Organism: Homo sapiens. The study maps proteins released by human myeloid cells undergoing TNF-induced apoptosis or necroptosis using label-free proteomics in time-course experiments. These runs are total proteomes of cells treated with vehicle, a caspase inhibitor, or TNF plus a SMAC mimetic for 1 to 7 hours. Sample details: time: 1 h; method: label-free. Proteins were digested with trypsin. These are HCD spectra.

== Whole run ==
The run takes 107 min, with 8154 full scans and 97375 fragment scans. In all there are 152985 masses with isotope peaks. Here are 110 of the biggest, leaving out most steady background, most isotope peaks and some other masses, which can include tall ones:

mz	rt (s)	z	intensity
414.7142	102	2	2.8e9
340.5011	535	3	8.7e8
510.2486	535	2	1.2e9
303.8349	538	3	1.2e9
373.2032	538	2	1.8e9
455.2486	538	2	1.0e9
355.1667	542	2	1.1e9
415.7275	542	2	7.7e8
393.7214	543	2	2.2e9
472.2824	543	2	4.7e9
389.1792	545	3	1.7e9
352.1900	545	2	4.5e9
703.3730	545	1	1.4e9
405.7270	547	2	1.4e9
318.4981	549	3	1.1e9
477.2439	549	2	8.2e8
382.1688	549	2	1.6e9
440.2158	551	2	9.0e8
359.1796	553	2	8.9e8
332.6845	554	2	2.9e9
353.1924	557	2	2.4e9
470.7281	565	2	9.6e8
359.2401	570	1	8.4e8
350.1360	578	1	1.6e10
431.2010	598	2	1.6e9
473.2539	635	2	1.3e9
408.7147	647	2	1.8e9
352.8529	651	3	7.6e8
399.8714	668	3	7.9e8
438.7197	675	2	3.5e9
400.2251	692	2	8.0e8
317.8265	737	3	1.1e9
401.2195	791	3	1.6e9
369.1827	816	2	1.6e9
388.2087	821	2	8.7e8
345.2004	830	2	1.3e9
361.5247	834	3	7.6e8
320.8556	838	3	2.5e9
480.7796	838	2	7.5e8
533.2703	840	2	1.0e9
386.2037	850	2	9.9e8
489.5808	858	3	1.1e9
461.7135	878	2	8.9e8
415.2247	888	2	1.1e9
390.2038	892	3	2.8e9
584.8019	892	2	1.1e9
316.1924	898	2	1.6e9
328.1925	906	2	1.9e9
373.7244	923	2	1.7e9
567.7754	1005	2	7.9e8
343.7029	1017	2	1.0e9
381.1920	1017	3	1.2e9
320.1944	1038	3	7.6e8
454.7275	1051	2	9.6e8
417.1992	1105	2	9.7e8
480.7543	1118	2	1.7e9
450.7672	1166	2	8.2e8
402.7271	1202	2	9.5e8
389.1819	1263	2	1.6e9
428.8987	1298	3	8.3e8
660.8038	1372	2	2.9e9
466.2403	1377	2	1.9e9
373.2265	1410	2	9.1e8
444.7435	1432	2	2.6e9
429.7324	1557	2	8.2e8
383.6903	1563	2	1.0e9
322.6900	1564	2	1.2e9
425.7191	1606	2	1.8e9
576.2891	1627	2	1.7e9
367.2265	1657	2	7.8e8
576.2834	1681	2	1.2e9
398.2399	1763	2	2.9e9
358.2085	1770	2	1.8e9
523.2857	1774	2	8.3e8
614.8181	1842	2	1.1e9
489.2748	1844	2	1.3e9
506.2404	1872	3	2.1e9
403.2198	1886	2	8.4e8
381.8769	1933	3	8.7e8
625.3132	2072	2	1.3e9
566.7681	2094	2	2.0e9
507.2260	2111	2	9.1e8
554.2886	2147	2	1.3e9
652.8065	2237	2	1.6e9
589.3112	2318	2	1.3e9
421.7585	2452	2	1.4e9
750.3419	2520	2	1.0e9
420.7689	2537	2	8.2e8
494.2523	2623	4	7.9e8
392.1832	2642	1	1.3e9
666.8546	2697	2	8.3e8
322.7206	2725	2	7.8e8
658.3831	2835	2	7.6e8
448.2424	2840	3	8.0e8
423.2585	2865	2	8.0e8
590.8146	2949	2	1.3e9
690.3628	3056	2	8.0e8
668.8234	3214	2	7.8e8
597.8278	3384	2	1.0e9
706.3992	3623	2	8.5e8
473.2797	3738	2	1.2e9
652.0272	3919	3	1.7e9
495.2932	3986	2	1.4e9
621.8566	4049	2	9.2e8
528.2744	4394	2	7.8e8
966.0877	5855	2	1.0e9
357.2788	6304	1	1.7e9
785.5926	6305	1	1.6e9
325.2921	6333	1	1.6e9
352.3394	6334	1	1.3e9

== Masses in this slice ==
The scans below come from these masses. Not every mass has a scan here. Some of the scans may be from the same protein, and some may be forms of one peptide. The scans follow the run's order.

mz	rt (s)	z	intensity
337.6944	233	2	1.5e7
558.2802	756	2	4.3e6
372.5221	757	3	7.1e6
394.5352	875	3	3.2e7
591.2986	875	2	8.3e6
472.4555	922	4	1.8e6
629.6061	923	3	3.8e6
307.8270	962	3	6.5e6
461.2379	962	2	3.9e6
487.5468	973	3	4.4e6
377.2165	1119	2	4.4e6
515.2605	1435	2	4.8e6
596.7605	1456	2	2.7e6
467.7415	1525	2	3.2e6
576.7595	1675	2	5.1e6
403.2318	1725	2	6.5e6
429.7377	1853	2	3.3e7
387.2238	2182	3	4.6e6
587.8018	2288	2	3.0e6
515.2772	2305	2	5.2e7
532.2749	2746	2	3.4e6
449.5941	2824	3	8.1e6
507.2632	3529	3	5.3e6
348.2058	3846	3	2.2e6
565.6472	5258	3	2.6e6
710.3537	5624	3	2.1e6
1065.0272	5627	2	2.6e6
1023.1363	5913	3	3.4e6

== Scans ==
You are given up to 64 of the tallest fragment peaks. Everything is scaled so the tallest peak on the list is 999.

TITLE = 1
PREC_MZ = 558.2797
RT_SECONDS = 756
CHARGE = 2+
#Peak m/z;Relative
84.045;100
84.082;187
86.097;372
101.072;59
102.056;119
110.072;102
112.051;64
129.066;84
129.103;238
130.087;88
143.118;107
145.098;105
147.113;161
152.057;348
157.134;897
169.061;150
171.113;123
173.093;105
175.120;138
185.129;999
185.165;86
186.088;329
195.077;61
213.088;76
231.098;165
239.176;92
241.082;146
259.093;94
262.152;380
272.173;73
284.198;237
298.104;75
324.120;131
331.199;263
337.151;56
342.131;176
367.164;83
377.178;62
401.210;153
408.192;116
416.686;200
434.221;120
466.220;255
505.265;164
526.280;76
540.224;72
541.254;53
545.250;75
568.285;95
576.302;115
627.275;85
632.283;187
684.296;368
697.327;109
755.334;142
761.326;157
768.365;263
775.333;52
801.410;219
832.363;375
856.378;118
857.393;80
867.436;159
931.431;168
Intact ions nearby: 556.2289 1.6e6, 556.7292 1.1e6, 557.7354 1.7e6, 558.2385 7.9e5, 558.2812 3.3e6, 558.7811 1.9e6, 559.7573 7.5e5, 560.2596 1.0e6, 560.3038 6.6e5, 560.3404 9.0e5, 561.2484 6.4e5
Peak identities:
84.045,imm. E-H2O
84.082,imm. K-NH3
86.097,imm. L/I
102.056,imm. E
110.072,imm. H
129.103,y1-H2O
130.087,y1-NH3
147.113,y1
157.134,a2
185.129,b2
284.198,b3
408.192,y3
416.686,y7(2+)
434.221,y8-CH4SO(2+)
466.220,y8(2+)
526.280,precursor-CH4SO(2+)
545.250,y4
568.285,y5-CH4SO
632.283,y5
697.327,y6-CH4SO
761.326,y6
768.365,y7-CH4SO
832.363,y7
867.436,y8-CH4SO
931.431,y8
Best hit: ALVAESHNM[Oxidation]K
Chance of being right: 99%
Could also be: nothing close
From: RNA polymerase-associated protein RTF1 homolog (RTF1, Q92541)
Another precursor seems to contribute: EETAGSYDSR, 2+, precursor 557.74. Ions: y1 175.120, b2 259.093, y2 262.152, y3 377.178, y5 627.275, y6 684.296, y7 755.334, y8 856.378

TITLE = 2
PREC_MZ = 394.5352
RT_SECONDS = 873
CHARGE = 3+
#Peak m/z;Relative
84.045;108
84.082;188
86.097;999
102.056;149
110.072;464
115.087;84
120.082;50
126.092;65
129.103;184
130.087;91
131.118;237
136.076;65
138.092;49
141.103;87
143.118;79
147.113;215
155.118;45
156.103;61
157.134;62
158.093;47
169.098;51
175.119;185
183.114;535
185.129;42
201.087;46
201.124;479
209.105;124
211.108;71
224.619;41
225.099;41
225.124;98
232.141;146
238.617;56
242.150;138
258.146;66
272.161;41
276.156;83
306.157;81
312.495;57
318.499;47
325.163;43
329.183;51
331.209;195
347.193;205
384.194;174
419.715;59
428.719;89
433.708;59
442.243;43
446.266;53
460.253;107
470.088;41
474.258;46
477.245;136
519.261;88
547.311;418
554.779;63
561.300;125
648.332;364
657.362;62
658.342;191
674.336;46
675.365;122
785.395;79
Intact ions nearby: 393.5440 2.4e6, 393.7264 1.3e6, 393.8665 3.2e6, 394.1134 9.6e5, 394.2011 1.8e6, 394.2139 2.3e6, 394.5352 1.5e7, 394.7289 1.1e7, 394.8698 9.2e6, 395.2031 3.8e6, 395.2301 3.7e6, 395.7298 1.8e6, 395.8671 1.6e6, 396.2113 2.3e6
Peak identities:
84.045,imm. E-H2O
102.056,a1
110.072,imm. H
158.093,y1-NH3
175.119,y1
201.124,a2
211.108,b2-H2O
232.141,y2
306.157,int PAH
318.499,y9(3+)
331.209,y3
384.194,y7-H2O(2+)
419.715,y8-H2O(2+)
428.719,y8(2+)
442.243,y4-H2O
460.253,y4
477.245,y9(2+)
561.300,y5
648.332,y6
785.395,y7
Best hit: EVPAHSTEVGR
Chance of being right: 99%
Could also be: nothing close
From: Leucine-rich repeat flightless-interacting protein 1 (LRRFIP1, Q32MZ4)

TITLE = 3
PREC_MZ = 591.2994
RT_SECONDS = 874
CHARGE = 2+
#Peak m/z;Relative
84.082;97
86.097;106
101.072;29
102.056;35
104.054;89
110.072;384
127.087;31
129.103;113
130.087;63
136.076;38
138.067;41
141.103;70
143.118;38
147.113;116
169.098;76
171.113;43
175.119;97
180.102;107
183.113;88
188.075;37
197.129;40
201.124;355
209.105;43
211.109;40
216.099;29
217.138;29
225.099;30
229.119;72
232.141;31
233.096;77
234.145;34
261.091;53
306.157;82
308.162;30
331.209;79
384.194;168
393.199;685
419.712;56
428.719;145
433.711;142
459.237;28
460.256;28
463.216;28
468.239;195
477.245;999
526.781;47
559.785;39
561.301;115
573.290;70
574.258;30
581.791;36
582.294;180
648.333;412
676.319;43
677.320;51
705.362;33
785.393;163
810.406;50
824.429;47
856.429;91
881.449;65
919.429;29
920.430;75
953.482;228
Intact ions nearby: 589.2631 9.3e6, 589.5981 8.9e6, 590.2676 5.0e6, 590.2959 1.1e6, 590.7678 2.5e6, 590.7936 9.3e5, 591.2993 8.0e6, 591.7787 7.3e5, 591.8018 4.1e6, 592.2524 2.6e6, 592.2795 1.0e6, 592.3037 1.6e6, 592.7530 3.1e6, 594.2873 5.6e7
Same neutral mass as scan 2, in a different charge state and at about the same time. Shared peaks include scan 2's y2, y3, y4, y5, y6, y7, y8(2+) and y9(2+).
Peak identities:
102.056,a1
110.072,imm. H
141.103,int PA-CO
169.098,int PA
175.119,y1
197.129,int VP
201.124,a2
209.105,int AH
211.109,b2-H2O
225.099,int HS
229.119,b2
232.141,y2
306.157,int PAH
308.162,b3-H2O
331.209,y3
384.194,y7-H2O(2+)
393.199,y7(2+)
419.712,y8-H2O(2+)
428.719,y8(2+)
460.256,y4
468.239,y9-H2O(2+)
477.245,y9(2+)
526.781,y10(2+)
561.301,y5
582.294,precursor-H2O(2+)
648.333,y6
785.393,y7
856.429,y8
953.482,y9
Best hit: EVPAHSTEVGR
Chance of being right: 99%
Could also be: nothing close
From: Leucine-rich repeat flightless-interacting protein 1 (LRRFIP1, Q32MZ4)

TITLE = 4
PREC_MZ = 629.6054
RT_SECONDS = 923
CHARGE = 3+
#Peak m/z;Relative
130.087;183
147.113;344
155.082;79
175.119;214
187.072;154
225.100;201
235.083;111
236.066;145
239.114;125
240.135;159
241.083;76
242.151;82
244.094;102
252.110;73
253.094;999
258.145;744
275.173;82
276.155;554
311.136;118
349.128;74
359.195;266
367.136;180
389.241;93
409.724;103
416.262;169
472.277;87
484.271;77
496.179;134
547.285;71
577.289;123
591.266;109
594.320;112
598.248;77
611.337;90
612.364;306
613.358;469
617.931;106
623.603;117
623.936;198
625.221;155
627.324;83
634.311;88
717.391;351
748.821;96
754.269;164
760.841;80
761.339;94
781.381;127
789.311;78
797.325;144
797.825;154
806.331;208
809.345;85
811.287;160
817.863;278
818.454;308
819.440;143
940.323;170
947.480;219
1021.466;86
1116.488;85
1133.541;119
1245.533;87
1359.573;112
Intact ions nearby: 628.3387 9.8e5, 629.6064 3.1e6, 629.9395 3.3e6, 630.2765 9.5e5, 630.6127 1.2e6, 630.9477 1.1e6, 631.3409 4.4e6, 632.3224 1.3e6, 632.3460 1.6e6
Peak identities:
130.087,y1-NH3
147.113,y1
187.072,int EG
225.100,a2
235.083,b2-H2O
244.094,int NE
252.110,int HN
253.094,b2
258.145,y2-H2O
276.155,y2
349.128,b3-H2O
359.195,y6(2+)
367.136,b3
409.724,y7(2+)
496.179,b4
547.285,y4
591.266,y15(3+)
623.603,precursor-H2O(3+)
623.936,precursor-NH3(3+)
625.221,b5
717.391,y6
748.821,b13(2+)
754.269,b6
760.841,y13(2+)
761.339,y13(2+)+i
797.325,b14-H2O(2+)
797.825,b14-NH3(2+)
806.331,b14(2+)
809.345,y14-NH3(2+)
811.287,b7
817.863,y14(2+)
940.323,b8
947.480,y8
1133.541,y10
Best hit: DHNEEEGEETGLRDEK
Chance of being right: 99%
Could also be: nothing close
From: Leucine-rich repeat flightless-interacting protein 1 (LRRFIP1, Q32MZ4)

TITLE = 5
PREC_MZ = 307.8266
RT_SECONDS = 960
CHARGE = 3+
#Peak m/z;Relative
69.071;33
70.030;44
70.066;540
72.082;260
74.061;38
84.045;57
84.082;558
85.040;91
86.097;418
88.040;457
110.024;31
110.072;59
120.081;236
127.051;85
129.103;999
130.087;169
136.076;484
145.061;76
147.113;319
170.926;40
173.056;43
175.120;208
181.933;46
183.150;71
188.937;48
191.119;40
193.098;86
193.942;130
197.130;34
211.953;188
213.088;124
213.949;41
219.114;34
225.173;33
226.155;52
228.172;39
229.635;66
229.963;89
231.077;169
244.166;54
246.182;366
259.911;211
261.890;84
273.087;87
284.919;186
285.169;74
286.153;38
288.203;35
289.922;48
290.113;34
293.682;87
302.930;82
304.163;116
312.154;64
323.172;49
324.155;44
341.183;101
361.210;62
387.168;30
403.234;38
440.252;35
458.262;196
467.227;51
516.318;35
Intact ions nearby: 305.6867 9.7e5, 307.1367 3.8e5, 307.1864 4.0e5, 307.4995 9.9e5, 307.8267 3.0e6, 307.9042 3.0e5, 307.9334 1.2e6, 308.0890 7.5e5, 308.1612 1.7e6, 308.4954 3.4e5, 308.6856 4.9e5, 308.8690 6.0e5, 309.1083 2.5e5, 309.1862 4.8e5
Peak identities:
70.066,imm. P
72.082,imm. V
74.061,y1(2+)
84.082,imm. K-NH3
88.040,a1
129.103,y1-H2O
130.087,y1-NH3
136.076,imm. Y
145.061,a2
147.113,y1
173.056,b2
228.172,y2-H2O
229.635,y4(2+)
246.182,y2
285.169,y5-NH3(2+)
293.682,y5(2+)
312.154,int PDV
341.183,int KPD
361.210,y3
440.252,y4-H2O
458.262,y4
Best hit: DGYKPDVK
Chance of being right: 99%
Could also be: nothing close
From: U4/U6.U5 tri-snRNP-associated protein 1 (SART1, O43290)

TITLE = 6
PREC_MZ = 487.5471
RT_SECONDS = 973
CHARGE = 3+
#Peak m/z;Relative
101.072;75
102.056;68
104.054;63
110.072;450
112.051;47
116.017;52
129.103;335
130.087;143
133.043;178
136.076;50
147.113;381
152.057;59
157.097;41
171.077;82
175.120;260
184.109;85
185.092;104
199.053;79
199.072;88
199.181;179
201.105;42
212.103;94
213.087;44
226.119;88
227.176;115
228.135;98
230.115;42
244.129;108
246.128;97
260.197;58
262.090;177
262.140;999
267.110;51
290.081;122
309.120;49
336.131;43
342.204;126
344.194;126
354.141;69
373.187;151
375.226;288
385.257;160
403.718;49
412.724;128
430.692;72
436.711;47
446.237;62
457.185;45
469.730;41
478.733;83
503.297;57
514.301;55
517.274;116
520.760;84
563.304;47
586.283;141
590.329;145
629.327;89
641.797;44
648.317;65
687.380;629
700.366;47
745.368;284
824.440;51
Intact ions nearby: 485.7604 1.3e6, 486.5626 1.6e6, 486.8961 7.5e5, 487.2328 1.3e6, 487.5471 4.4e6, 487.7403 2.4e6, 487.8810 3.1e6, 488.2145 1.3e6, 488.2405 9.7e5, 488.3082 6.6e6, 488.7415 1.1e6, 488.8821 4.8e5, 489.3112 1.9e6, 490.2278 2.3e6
Peak identities:
101.072,imm. Q
102.056,imm. E
104.054,imm. M
110.072,imm. H
133.043,a1
175.120,y1
290.081,b2
336.131,int SEH-H2O
344.194,y6(2+)
354.141,int SEH
403.718,y7-H2O(2+)
412.724,y7(2+)
503.297,y4
520.760,y9(2+)
586.283,y10(2+)
590.329,y5
641.797,y11-H2O(2+)
687.380,y6
824.440,y7
Best hit: C[Carbamidomethyl]EMSEHPSQTVR
Chance of being right: 99%
Could also be: nothing close
From: Leucine-rich repeat flightless-interacting protein 1 (LRRFIP1, Q32MZ4)

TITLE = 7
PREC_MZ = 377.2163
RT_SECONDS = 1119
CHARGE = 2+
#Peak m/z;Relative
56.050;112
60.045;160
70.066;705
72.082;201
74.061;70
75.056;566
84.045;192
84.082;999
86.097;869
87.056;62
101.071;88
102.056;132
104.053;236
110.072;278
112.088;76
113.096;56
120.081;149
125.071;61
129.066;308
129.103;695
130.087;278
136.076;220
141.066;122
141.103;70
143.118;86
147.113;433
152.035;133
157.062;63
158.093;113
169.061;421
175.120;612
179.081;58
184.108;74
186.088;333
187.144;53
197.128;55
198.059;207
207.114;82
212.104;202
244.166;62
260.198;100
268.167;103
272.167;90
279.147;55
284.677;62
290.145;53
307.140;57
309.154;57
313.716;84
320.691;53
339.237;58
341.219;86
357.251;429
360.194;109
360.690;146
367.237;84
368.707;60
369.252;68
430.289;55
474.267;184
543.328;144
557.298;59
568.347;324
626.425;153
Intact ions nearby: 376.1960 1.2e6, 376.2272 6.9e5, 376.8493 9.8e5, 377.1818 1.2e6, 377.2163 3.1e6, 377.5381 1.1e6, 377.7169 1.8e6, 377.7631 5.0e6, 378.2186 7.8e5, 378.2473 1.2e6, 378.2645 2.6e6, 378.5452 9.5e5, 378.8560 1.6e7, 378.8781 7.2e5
Peak identities:
70.066,imm. P
84.045,imm. Q-NH3
84.082,imm. K-NH3
86.097,imm. L/I
87.056,imm. N
101.071,imm. Q
129.103,y1-H2O
130.087,y1-NH3
147.113,y1
158.093,a2
169.061,b2-NH3
186.088,b2
260.198,y2
284.677,y5(2+)
309.154,int PNP
339.237,y3-H2O
357.251,y3
368.707,precursor-NH3(2+)
568.347,y5
Best hit: GQPNPLK
Chance of being right: 85%
Could also be: nothing close
From: Protein zwilch homolog (ZWILCH, Q9H900)

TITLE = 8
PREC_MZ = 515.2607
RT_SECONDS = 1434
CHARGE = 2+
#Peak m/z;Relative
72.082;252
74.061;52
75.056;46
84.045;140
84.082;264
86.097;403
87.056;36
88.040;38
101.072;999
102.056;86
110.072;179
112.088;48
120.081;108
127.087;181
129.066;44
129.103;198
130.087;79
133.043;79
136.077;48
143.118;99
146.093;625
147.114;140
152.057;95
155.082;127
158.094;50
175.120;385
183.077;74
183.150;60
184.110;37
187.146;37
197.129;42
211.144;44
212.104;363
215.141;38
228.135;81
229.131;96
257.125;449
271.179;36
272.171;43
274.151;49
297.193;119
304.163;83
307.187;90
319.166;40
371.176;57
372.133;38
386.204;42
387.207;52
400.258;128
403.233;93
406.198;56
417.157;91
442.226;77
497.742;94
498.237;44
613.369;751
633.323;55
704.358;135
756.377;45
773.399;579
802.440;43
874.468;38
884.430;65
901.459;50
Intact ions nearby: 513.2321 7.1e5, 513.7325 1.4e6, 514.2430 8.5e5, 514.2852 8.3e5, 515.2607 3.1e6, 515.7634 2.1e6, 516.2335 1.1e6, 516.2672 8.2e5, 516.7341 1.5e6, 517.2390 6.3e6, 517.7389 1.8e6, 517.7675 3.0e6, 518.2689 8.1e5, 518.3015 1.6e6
Peak identities:
72.082,imm. V
84.045,imm. E-H2O
86.097,imm. L/I
101.072,a1
102.056,imm. E
112.088,imm. R-NH3
129.066,b1
133.043,imm. C(cam)
158.094,y1-NH3
175.120,y1
183.150,int PI-CO
211.144,int PI
229.131,a2
257.125,b2
304.163,y2
307.187,y5(2+)
371.176,int C[Carbamidomethyl]PI
386.204,y3-NH3
387.207,y6(2+)
403.233,y3
417.157,b3
442.226,y7-H2O(2+)
613.369,y5
756.377,y6-NH3
773.399,y6
884.430,y7-NH3
901.459,y7
Best hit: [Carbamidomethyl]-AQC[Carbamidomethyl]PIVER
Chance of being right: 90%
Could also be: nothing close
From: Small ribosomal subunit protein uS7 (RPS5, P46782)

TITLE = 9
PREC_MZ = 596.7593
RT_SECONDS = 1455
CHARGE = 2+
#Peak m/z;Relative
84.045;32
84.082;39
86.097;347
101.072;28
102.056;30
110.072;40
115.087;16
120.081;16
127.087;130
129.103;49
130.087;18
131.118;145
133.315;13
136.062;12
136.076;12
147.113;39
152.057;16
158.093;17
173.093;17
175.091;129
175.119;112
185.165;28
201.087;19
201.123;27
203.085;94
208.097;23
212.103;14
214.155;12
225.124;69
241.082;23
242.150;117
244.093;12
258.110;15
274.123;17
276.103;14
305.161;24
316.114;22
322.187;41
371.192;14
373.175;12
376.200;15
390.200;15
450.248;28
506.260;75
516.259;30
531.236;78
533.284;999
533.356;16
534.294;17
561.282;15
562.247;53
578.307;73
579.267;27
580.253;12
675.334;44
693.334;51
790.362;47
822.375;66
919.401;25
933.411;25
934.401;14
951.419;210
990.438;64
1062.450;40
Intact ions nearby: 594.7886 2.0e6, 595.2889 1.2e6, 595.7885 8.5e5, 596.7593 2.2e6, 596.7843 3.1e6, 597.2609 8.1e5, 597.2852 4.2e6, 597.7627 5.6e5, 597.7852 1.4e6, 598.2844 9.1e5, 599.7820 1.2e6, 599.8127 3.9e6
Peak identities:
84.045,imm. E-H2O
84.082,imm. K-NH3
86.097,imm. L/I
101.072,imm. Q
102.056,imm. E
129.103,y1-H2O
130.087,y1-NH3
147.113,y1
175.091,a2
203.085,b2
274.123,b3
316.114,int AED
373.175,y3-NH3
390.200,y3
562.247,y5
675.334,y6
790.362,y7
919.401,y8
990.438,y9
Best hit: AMAEDLGDQDK
Chance of being right: 99%
Could also be: nothing close
From: RNA polymerase-associated protein RTF1 homolog (RTF1, Q92541)
Another precursor seems to contribute: LQEEDQQFR, 2+, precursor 596.78. Ions: y1 175.119, b2 242.150, y2 322.187, b3 371.192, y3 450.248, y4 578.307, y5 693.334, y6 822.375, y7 951.419

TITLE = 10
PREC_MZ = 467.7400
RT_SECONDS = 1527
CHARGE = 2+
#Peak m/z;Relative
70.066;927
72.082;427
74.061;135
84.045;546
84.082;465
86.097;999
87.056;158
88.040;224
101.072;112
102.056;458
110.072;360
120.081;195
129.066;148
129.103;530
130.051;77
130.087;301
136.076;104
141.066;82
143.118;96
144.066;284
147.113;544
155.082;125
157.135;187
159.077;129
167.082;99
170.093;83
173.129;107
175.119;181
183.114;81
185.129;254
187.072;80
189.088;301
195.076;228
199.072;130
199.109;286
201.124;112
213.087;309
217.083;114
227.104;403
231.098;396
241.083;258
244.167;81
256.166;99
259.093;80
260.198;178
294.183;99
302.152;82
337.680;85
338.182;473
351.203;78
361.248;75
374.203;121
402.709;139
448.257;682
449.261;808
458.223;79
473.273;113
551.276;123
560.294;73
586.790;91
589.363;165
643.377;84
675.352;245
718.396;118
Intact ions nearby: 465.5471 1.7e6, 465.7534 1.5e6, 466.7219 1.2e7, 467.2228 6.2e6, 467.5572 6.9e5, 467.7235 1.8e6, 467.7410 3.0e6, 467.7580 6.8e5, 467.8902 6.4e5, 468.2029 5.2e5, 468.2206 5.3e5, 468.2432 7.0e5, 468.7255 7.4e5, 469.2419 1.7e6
Peak identities:
72.082,imm. V
74.061,imm. T
84.045,imm. E-H2O
84.082,imm. K-NH3
86.097,imm. L/I
88.040,a1
102.056,imm. E
129.103,y1-H2O
130.087,y1-NH3
147.113,y1
189.088,a2
199.072,b2-H2O
217.083,b2
260.198,y2
361.248,y3
589.363,y5
718.396,y6
Best hit: DTEVETLK
Chance of being right: 95%
Could also be: nothing close
From: Protein zwilch homolog (ZWILCH, Q9H900)

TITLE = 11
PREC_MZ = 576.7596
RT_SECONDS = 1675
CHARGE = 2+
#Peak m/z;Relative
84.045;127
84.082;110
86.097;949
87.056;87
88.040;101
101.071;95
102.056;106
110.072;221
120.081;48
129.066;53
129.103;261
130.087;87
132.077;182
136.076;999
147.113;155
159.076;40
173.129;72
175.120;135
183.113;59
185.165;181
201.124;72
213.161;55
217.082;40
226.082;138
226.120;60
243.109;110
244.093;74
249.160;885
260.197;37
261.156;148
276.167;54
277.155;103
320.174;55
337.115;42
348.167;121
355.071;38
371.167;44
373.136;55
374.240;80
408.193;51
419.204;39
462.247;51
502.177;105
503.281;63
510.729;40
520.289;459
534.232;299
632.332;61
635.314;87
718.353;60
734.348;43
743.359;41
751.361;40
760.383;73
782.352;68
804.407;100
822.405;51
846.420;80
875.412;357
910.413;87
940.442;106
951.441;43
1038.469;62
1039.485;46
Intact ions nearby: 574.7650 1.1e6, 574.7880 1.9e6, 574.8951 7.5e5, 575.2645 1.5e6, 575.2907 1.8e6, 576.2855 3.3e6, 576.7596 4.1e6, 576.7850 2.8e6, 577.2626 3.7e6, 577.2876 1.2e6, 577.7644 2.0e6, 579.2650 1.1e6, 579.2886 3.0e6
Peak identities:
84.045,imm. Q-NH3
87.056,a1
88.040,imm. D
101.071,imm. Q
120.081,imm. F
175.120,y1
226.082,b2-NH3
243.109,b2
276.167,y2
371.167,b3
510.729,y8-H2O(2+)
520.289,y4
635.314,y5
718.353,y6-CH4SO
782.352,y6
910.413,y7
1038.469,y8
Best hit: NQQM[Oxidation]DPFTR
Chance of being right: 99%
Could also be: nothing close
From: RNA polymerase-associated protein RTF1 homolog (RTF1, Q92541)
Another precursor seems to contribute: YIDQEELNK, 2+, precursor 576.28. Ions: y1 147.113, y2 261.156, b2 277.155, y3 374.240, y4 503.281, y6 760.383, y7 875.412

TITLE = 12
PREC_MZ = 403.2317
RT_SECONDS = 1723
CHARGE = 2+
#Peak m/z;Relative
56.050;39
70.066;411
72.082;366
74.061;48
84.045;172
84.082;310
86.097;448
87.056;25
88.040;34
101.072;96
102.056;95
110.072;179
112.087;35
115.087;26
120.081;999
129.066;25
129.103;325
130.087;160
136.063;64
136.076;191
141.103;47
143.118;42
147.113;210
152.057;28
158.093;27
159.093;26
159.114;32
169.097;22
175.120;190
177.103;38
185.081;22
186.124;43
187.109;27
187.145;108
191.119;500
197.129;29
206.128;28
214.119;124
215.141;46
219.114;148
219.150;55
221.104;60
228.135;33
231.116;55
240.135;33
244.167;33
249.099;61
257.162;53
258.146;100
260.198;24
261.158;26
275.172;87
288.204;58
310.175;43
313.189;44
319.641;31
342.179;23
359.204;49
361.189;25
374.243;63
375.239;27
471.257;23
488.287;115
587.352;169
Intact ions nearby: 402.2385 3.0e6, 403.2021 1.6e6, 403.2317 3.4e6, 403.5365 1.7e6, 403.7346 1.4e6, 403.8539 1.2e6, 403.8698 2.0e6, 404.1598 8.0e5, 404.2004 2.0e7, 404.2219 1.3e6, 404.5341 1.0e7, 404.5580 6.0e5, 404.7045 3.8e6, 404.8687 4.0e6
Peak identities:
72.082,imm. V
84.045,imm. Q-NH3
84.082,imm. K-NH3
87.056,imm. N
101.072,imm. Q
120.081,imm. F
129.103,y1-H2O
130.087,y1-NH3
147.113,y1
186.124,int VN-CO
191.119,a2
214.119,int VN
219.114,b2
228.135,int VQ
257.162,y2-H2O
258.146,y2-NH3
275.172,y2
313.189,int VNV
342.179,int NVQ
359.204,y6-NH3(2+)
361.189,int FVN
374.243,y3
471.257,y4-NH3
488.287,y4
587.352,y5
Best hit: AFVNVQK
Chance of being right: 99%
Could also be: nothing close
From: Ribosomal biogenesis factor (RBIS, Q8N0T1)

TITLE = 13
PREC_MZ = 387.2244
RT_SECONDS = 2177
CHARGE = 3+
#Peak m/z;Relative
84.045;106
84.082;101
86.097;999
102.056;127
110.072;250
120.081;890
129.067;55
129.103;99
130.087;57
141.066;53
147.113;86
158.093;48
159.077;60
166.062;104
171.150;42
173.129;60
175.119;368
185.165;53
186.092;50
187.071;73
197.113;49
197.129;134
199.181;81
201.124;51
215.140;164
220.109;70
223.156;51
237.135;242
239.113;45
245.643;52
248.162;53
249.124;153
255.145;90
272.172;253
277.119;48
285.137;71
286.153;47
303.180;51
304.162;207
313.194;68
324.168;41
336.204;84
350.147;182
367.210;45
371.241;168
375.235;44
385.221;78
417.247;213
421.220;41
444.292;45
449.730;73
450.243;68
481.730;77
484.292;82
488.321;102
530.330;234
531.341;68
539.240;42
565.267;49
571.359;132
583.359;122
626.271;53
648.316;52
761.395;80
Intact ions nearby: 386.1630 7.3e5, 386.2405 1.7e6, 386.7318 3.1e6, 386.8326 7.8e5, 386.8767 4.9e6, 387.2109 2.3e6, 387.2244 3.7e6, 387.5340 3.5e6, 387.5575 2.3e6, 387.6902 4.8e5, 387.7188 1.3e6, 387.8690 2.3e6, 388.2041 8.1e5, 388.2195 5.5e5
Peak identities:
86.097,imm. L/I
110.072,imm. H
158.093,y1-NH3
175.119,y1
237.135,b2
255.145,y2-NH3
272.172,y2
286.153,b6-H2O(2+)
324.168,b3
371.241,y3
421.220,b4
571.359,y5
Best hit: VHSPPASLVPR
Chance of being right: 99%
Could also be: nothing close
From: Mini-chromosome maintenance complex-binding protein (MCMBP, Q9BTE3)

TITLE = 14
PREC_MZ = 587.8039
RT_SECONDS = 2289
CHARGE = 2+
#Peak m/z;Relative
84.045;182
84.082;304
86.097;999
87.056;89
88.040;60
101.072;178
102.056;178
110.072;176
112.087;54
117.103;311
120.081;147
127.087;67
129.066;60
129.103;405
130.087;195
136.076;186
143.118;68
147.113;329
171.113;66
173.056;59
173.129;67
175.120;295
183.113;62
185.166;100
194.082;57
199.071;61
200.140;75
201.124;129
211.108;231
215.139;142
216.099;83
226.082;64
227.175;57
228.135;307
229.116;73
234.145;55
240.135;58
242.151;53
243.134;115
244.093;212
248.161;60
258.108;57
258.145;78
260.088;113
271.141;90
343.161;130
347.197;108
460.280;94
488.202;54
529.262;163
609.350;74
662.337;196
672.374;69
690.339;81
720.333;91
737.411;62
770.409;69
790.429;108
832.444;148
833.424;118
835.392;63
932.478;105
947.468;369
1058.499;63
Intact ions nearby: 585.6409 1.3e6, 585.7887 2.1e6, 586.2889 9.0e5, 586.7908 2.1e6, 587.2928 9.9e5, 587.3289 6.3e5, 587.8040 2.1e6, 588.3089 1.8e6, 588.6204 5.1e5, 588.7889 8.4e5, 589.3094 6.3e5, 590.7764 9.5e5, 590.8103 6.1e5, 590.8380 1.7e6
Peak identities:
84.045,imm. E-H2O
84.082,imm. K-NH3
86.097,imm. L/I
88.040,imm. D
101.072,imm. Q
102.056,imm. E
129.103,y1-H2O
130.087,y1-NH3
147.113,y1
200.140,a2
211.108,b2-NH3
228.135,b2
258.145,y2-H2O
343.161,b3
347.197,y3
460.280,y4
529.262,y10-H2O(2+)
662.337,y6
832.444,y8
947.468,y9
1058.499,y10-NH3
Best hit: VQDGLSDIAEK
Chance of being right: 99%
Could also be: nothing close
From: Transcriptional regulator ATRX (ATRX, P46100)

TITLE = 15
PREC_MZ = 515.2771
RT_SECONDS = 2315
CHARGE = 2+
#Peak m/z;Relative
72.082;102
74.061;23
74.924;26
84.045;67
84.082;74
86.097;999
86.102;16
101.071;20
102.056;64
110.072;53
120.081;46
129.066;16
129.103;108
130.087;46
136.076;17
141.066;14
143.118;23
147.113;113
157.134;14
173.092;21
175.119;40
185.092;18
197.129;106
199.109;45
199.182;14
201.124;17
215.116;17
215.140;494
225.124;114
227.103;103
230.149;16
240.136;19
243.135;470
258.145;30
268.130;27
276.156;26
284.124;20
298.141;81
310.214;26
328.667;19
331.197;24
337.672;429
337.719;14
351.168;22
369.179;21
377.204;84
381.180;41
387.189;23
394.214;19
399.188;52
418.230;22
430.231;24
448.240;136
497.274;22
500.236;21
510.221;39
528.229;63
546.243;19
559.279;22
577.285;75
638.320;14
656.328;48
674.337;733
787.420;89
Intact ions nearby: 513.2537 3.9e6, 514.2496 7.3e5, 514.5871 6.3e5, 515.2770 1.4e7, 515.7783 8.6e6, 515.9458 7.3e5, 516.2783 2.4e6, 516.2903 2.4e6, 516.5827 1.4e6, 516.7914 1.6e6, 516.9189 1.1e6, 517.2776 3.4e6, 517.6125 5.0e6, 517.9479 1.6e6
Peak identities:
74.061,imm. T
84.045,imm. E-H2O
84.082,imm. K-NH3
86.097,imm. L/I
102.056,a1
129.103,y1-H2O
130.087,y1-NH3
147.113,y1
173.092,int AT
199.109,int PE-CO
215.140,a2
225.124,b2-H2O
227.103,int PE
243.135,b2
258.145,y2-H2O
276.156,y2
298.141,int PEA
328.667,y6-H2O(2+)
337.672,y6(2+)
377.204,y3
394.214,y7(2+)
399.188,int PEAT
430.231,y4-H2O
448.240,y4
528.229,int PEATE
559.279,y5-H2O
577.285,y5
656.328,y6-H2O
674.337,y6
787.420,y7
Best hit: ELIPEATEK
Chance of being right: 99%
Could also be: nothing close
From: Liver carboxylesterase 1 (CES1, P23141)

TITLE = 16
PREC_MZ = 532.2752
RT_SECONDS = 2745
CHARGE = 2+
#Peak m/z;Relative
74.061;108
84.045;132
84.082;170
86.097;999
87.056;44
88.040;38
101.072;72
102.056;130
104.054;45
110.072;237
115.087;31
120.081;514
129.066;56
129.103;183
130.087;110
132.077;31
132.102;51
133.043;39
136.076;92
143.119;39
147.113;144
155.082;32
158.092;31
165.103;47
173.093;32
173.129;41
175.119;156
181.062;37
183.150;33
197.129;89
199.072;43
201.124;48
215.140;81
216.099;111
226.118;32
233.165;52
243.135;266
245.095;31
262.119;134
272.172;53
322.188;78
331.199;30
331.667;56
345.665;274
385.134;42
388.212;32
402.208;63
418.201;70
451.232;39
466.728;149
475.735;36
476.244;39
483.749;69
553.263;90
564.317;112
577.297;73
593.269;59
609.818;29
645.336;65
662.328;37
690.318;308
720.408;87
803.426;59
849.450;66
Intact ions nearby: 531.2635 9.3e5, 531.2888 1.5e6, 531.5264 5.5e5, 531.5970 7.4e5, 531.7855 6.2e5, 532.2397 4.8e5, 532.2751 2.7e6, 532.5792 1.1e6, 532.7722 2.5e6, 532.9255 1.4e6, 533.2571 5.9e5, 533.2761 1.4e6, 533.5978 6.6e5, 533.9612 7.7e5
Peak identities:
74.061,imm. T
84.045,imm. E-H2O
86.097,imm. L/I
101.072,imm. Q
102.056,imm. E
110.072,imm. H
132.102,y1
243.135,y2-H2O
345.665,b6(2+)
402.208,b7(2+)
466.728,b8(2+)
483.749,y8(2+)
553.263,b5
593.269,int PQTEH
662.328,a6
690.318,b6
Best hit: PPQTEHIEL
Chance of being right: 90%
Could also be: nothing close
From: Liver carboxylesterase 1 (CES1, P23141)

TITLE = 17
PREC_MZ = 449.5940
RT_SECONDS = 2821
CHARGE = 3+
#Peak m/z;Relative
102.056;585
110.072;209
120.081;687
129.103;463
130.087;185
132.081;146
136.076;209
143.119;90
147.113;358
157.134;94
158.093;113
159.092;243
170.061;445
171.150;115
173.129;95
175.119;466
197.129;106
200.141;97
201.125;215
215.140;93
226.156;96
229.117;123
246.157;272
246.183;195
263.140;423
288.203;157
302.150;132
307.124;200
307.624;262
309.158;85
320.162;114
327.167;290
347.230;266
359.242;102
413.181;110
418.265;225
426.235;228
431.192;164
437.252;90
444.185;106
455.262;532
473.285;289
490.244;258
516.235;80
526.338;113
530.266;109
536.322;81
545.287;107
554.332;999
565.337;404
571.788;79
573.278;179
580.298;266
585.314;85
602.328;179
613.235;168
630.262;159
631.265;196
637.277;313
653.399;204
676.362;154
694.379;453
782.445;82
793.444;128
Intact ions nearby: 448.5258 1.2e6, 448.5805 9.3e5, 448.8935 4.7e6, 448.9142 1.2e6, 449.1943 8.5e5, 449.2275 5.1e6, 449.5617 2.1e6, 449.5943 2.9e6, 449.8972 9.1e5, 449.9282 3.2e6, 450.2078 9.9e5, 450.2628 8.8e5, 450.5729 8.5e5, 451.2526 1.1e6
Peak identities:
102.056,imm. E
120.081,imm. F
129.103,y1-H2O
130.087,y1-NH3
147.113,y1
201.125,y4-NH3(2+)
226.156,b2
246.183,y2
302.150,int FAT-H2O
320.162,int FAT
327.167,int PGTA
347.230,y3
418.265,y4
426.235,int PGTAV
437.252,b5-H2O
455.262,b5
526.338,a6
536.322,b6-H2O
554.332,b6
565.337,y5
653.399,b7
676.362,y6-H2O
694.379,y6
782.445,b8
793.444,y7
Best hit: KPGTAVVEFATVK
Chance of being right: 99%
Could also be: nothing close
From: DnaJ homolog subfamily C member 17 (DNAJC17, Q9NVM6)
Another precursor seems to contribute: WGRDDIENIAR, 3+, precursor 448.89. Ions: y1 175.119, y2 246.157, y3 359.242, y4 473.285, y5 602.328, b5 630.262

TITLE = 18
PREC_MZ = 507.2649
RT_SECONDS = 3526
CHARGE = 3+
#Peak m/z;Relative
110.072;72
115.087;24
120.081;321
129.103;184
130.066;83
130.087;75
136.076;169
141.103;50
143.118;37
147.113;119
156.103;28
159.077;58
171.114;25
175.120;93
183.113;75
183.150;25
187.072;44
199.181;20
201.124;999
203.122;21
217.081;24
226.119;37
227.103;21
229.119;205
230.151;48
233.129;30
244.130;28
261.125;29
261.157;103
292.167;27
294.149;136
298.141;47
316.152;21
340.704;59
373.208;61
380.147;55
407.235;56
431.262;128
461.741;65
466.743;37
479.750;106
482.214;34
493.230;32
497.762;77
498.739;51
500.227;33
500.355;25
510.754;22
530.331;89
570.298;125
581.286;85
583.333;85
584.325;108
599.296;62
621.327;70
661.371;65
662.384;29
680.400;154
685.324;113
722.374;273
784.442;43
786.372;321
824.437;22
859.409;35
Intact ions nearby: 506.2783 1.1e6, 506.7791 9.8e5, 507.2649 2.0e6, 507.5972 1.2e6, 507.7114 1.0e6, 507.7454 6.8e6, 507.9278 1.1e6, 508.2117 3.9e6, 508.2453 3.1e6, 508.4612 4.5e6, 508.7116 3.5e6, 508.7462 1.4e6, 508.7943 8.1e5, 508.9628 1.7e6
Peak identities:
110.072,imm. H
120.081,imm. F
129.103,y1-H2O
130.087,y1-NH3
136.076,imm. Y
147.113,y1
244.130,y2-NH3
261.157,y2
431.262,y4
482.214,b4-H2O
500.227,b4
530.331,y5
581.286,b5-H2O
599.296,b5
621.327,y11-NH3(2+)
661.371,y6
824.437,y7
859.409,b7
Best hit: NFHTVPYMVGINK
Chance of being right: 99%
Could also be: nothing close
From: Liver carboxylesterase 1 (CES1, P23141)

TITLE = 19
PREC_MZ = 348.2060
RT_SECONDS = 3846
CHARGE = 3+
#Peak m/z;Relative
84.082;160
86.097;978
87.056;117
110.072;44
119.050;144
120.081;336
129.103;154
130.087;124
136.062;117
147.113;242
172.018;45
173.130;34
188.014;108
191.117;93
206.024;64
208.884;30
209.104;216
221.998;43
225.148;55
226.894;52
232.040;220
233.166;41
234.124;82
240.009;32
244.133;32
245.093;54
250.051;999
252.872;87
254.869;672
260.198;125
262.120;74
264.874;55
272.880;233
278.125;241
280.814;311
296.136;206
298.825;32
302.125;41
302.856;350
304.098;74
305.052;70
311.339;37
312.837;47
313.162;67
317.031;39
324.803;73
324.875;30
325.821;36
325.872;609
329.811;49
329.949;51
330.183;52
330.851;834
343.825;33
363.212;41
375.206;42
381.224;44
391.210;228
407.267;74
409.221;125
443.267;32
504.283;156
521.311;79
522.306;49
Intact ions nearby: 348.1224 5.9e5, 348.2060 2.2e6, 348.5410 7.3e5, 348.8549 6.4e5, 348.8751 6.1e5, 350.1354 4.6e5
Peak identities:
84.082,imm. K-NH3
86.097,imm. L/I
87.056,imm. N
110.072,imm. H
120.081,imm. F
129.103,y1-H2O
130.087,y1-NH3
147.113,y1
209.104,b2
260.198,y2
278.125,b3-H2O
296.136,b3
375.206,int LNF
381.224,a4
391.210,b4-H2O
407.267,y3
409.221,b4
521.311,y4
522.306,b5
Best hit: AHSILNFLK
Chance of being right: 99%
Could also be: nothing close
From: Glutamate-rich protein 1 (ERICH1, Q86X53)

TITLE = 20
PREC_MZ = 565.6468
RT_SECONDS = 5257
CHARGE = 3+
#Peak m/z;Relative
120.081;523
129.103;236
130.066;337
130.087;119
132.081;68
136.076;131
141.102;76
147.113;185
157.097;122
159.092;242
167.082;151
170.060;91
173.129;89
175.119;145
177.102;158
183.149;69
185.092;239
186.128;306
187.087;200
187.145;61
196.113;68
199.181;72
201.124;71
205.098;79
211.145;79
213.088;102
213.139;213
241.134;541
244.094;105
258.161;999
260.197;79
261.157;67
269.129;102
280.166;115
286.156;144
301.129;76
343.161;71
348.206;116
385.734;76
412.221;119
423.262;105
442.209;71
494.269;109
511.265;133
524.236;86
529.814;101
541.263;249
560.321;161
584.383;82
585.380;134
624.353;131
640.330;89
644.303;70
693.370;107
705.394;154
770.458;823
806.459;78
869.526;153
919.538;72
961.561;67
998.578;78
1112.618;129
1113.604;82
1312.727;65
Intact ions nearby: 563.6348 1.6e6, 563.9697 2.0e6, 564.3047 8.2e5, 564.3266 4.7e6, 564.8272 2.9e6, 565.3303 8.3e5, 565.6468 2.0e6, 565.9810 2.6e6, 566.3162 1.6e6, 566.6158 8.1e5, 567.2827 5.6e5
Peak identities:
129.103,y1-H2O
130.087,y1-NH3
136.076,imm. Y
147.113,y1
159.092,imm. W
258.161,a2
260.197,y2
286.156,b2
343.161,int NEV
348.206,int PLH
385.734,y6(2+)
412.221,int PSLN
423.262,y3
511.265,int PLHY
541.263,int PSLNE
560.321,y4
624.353,int PLHYL
640.330,int PSLNEV
705.394,y12(2+)
770.458,y6
869.526,y7
998.578,y8
1112.618,y9
1312.727,y11
Best hit: WVPSLNEVPLHYLK
Chance of being right: 99%
Could also be: nothing close
From: Mini-chromosome maintenance complex-binding protein (MCMBP, Q9BTE3)

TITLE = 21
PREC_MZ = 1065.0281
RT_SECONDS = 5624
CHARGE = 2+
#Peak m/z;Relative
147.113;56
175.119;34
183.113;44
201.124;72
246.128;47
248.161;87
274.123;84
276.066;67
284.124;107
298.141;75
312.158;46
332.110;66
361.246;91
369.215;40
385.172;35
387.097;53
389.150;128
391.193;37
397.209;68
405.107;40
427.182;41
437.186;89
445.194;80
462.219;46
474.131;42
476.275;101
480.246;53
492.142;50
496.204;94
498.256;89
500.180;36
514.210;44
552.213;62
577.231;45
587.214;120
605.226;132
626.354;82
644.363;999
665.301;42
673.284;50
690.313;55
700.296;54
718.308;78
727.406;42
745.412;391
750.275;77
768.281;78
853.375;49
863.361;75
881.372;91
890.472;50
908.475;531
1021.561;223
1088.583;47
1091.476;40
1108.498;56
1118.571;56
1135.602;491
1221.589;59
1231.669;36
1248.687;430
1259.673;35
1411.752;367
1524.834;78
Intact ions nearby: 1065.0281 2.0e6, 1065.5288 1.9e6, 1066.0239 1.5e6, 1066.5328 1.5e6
Peak identities:
147.113,y1
183.113,b2-H2O
201.124,b2
246.128,int C[Carbamidomethyl]L-CO
248.161,y2
274.123,int C[Carbamidomethyl]L
276.066,int DC[Carbamidomethyl]
284.124,int PAD
312.158,b3-H2O
332.110,int SED
361.246,y3
385.172,int TPAD
387.097,int EDC[Carbamidomethyl]-H2O
389.150,int DC[Carbamidomethyl]L
397.209,int PADL
405.107,int EDC[Carbamidomethyl]
427.182,b4-H2O
437.186,int C[Carbamidomethyl]LY
445.194,b4
476.275,y4
492.142,int SEDC[Carbamidomethyl]
498.256,int PADLT
552.213,int DC[Carbamidomethyl]LY
577.231,a5
587.214,b5-H2O
605.226,b5
626.354,y6-H2O
644.363,y6
690.313,a6
700.296,b6-H2O
718.308,b6
727.406,y7-H2O
745.412,y7
853.375,a7
863.361,b7-H2O
881.372,b7
890.472,y8-H2O
908.475,y8
1021.561,y9
1091.476,b9-NH3
1108.498,b9
1118.571,y10-NH3
1135.602,y10
1221.589,b10
1231.669,y11-NH3
1248.687,y11
1411.752,y12
1524.834,y13
Best hit: LSEDC[Carbamidomethyl]LYLNIYTPADLTK
Chance of being right: 99%
Could also be: nothing close
From: Liver carboxylesterase 1 (CES1, P23141) (or a close relative)

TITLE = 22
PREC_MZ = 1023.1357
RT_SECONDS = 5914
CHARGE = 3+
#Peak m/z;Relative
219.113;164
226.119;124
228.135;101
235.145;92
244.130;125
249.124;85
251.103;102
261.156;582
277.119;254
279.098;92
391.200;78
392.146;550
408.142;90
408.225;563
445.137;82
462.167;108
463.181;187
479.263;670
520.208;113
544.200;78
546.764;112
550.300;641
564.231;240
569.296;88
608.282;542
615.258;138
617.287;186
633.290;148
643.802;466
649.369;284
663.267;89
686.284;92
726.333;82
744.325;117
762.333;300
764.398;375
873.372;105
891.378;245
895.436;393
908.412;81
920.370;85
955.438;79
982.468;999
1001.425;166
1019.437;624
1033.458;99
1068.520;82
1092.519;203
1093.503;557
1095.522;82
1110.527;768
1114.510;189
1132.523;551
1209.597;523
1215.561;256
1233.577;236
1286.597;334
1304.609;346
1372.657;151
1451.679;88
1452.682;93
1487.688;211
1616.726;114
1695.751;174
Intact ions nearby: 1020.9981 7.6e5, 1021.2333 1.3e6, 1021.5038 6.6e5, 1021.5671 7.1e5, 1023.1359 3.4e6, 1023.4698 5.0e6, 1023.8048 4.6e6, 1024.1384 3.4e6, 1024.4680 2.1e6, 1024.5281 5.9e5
Peak identities:
219.113,int AF
228.135,int VQ
244.130,y2-NH3
249.124,int FE-CO
251.103,int DY-CO
261.156,y2
277.119,int FE
279.098,int DY
391.200,y3-NH3
392.146,int FED
408.142,int EDY
408.225,y3
462.167,int QSMD
463.181,int AFED
479.263,y4
520.208,b5
546.764,y10-H2O(2+)
550.300,y5
569.296,b6-CH4SO
633.290,b6
649.369,y6
744.325,b7-H2O
762.333,b7
764.398,y7
873.372,b8-H2O
891.378,b8
895.436,y8
955.438,b9-CH4SO
982.468,y9
1001.425,b9-H2O
1019.437,b9
1068.520,b10-CH4SO
1092.519,y10-H2O
1093.503,y10-NH3
1110.527,y10
1114.510,b10-H2O
1132.523,b10
1209.597,y11
1215.561,b11-H2O
1233.577,b11
1286.597,b12-H2O
1304.609,b12
1372.657,y12
1451.679,b13
1452.682,b13+i
1487.688,y13
1616.726,y14
1695.751,b15
Best hit: VGTDM[Oxidation]LEEQITAFEDYVQSMDVAAFNK
Chance of being right: 99%
Could also be: nothing close
From: Elongation factor 1-beta (EEF1B2, P24534)

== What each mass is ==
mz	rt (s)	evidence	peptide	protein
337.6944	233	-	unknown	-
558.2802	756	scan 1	ALVAESHNM[Oxidation]K	RTF1
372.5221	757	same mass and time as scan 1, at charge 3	ALVAESHNM[Oxidation]K	RTF1
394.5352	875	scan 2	EVPAHSTEVGR	LRRFIP1
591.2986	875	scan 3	EVPAHSTEVGR	LRRFIP1
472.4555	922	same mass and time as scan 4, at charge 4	DHNEEEGEETGLRDEK	LRRFIP1
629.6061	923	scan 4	DHNEEEGEETGLRDEK	LRRFIP1
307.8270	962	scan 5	DGYKPDVK	SART1
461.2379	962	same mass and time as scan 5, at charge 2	DGYKPDVK	SART1
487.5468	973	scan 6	C[Carbamidomethyl]EMSEHPSQTVR	LRRFIP1
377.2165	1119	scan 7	GQPNPLK	ZWILCH
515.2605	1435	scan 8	[Carbamidomethyl]-AQC[Carbamidomethyl]PIVER	RPS5
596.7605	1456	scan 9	AMAEDLGDQDK	RTF1
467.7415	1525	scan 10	DTEVETLK	ZWILCH
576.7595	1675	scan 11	NQQM[Oxidation]DPFTR	RTF1
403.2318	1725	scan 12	AFVNVQK	RBIS
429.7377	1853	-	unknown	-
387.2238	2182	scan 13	VHSPPASLVPR	MCMBP
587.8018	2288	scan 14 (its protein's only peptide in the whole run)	VQDGLSDIAEK	ATRX (rests on one peptide)
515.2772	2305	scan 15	ELIPEATEK	CES1
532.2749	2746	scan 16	PPQTEHIEL	CES1
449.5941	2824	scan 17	KPGTAVVEFATVK	DNAJC17
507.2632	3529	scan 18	NFHTVPYMVGINK	CES1
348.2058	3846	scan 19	AHSILNFLK	ERICH1
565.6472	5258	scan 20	WVPSLNEVPLHYLK	MCMBP
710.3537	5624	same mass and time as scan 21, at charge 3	LSEDC[Carbamidomethyl]LYLNIYTPADLTK	CES1 (or a close relative)
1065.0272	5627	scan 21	LSEDC[Carbamidomethyl]LYLNIYTPADLTK	CES1 (or a close relative)
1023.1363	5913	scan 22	VGTDM[Oxidation]LEEQITAFEDYVQSMDVAAFNK	EEF1B2

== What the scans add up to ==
- Scans 1, 9 and 11: 3 peptides of RNA polymerase-associated protein RTF1 homolog (RTF1, Q92541). These scans cover residues 521-531 and 578-596 of its 710 residues.
- Scans 2, 3, 4 and 6: 3 peptides of Leucine-rich repeat flightless-interacting protein 1 (LRRFIP1, Q32MZ4). These scans cover residues 486-512 and 750-761 of its 808 residues.
- Scans 7 and 10: 2 peptides of Protein zwilch homolog (ZWILCH, Q9H900). These scans cover residues 46-52 and 319-326 of its 591 residues.
- Scans 13 and 20: 2 peptides of Mini-chromosome maintenance complex-binding protein (MCMBP, Q9BTE3). These scans cover residues 48-61 and 296-306 of its 642 residues.
- Scans 15, 16, 18 and 21: 4 peptides of Liver carboxylesterase 1 (CES1, P23141). These scans cover residues 112-129, 340-352, 394-402 and 559-567 of its 567 residues. 1 of the peptides could also come from a close relative.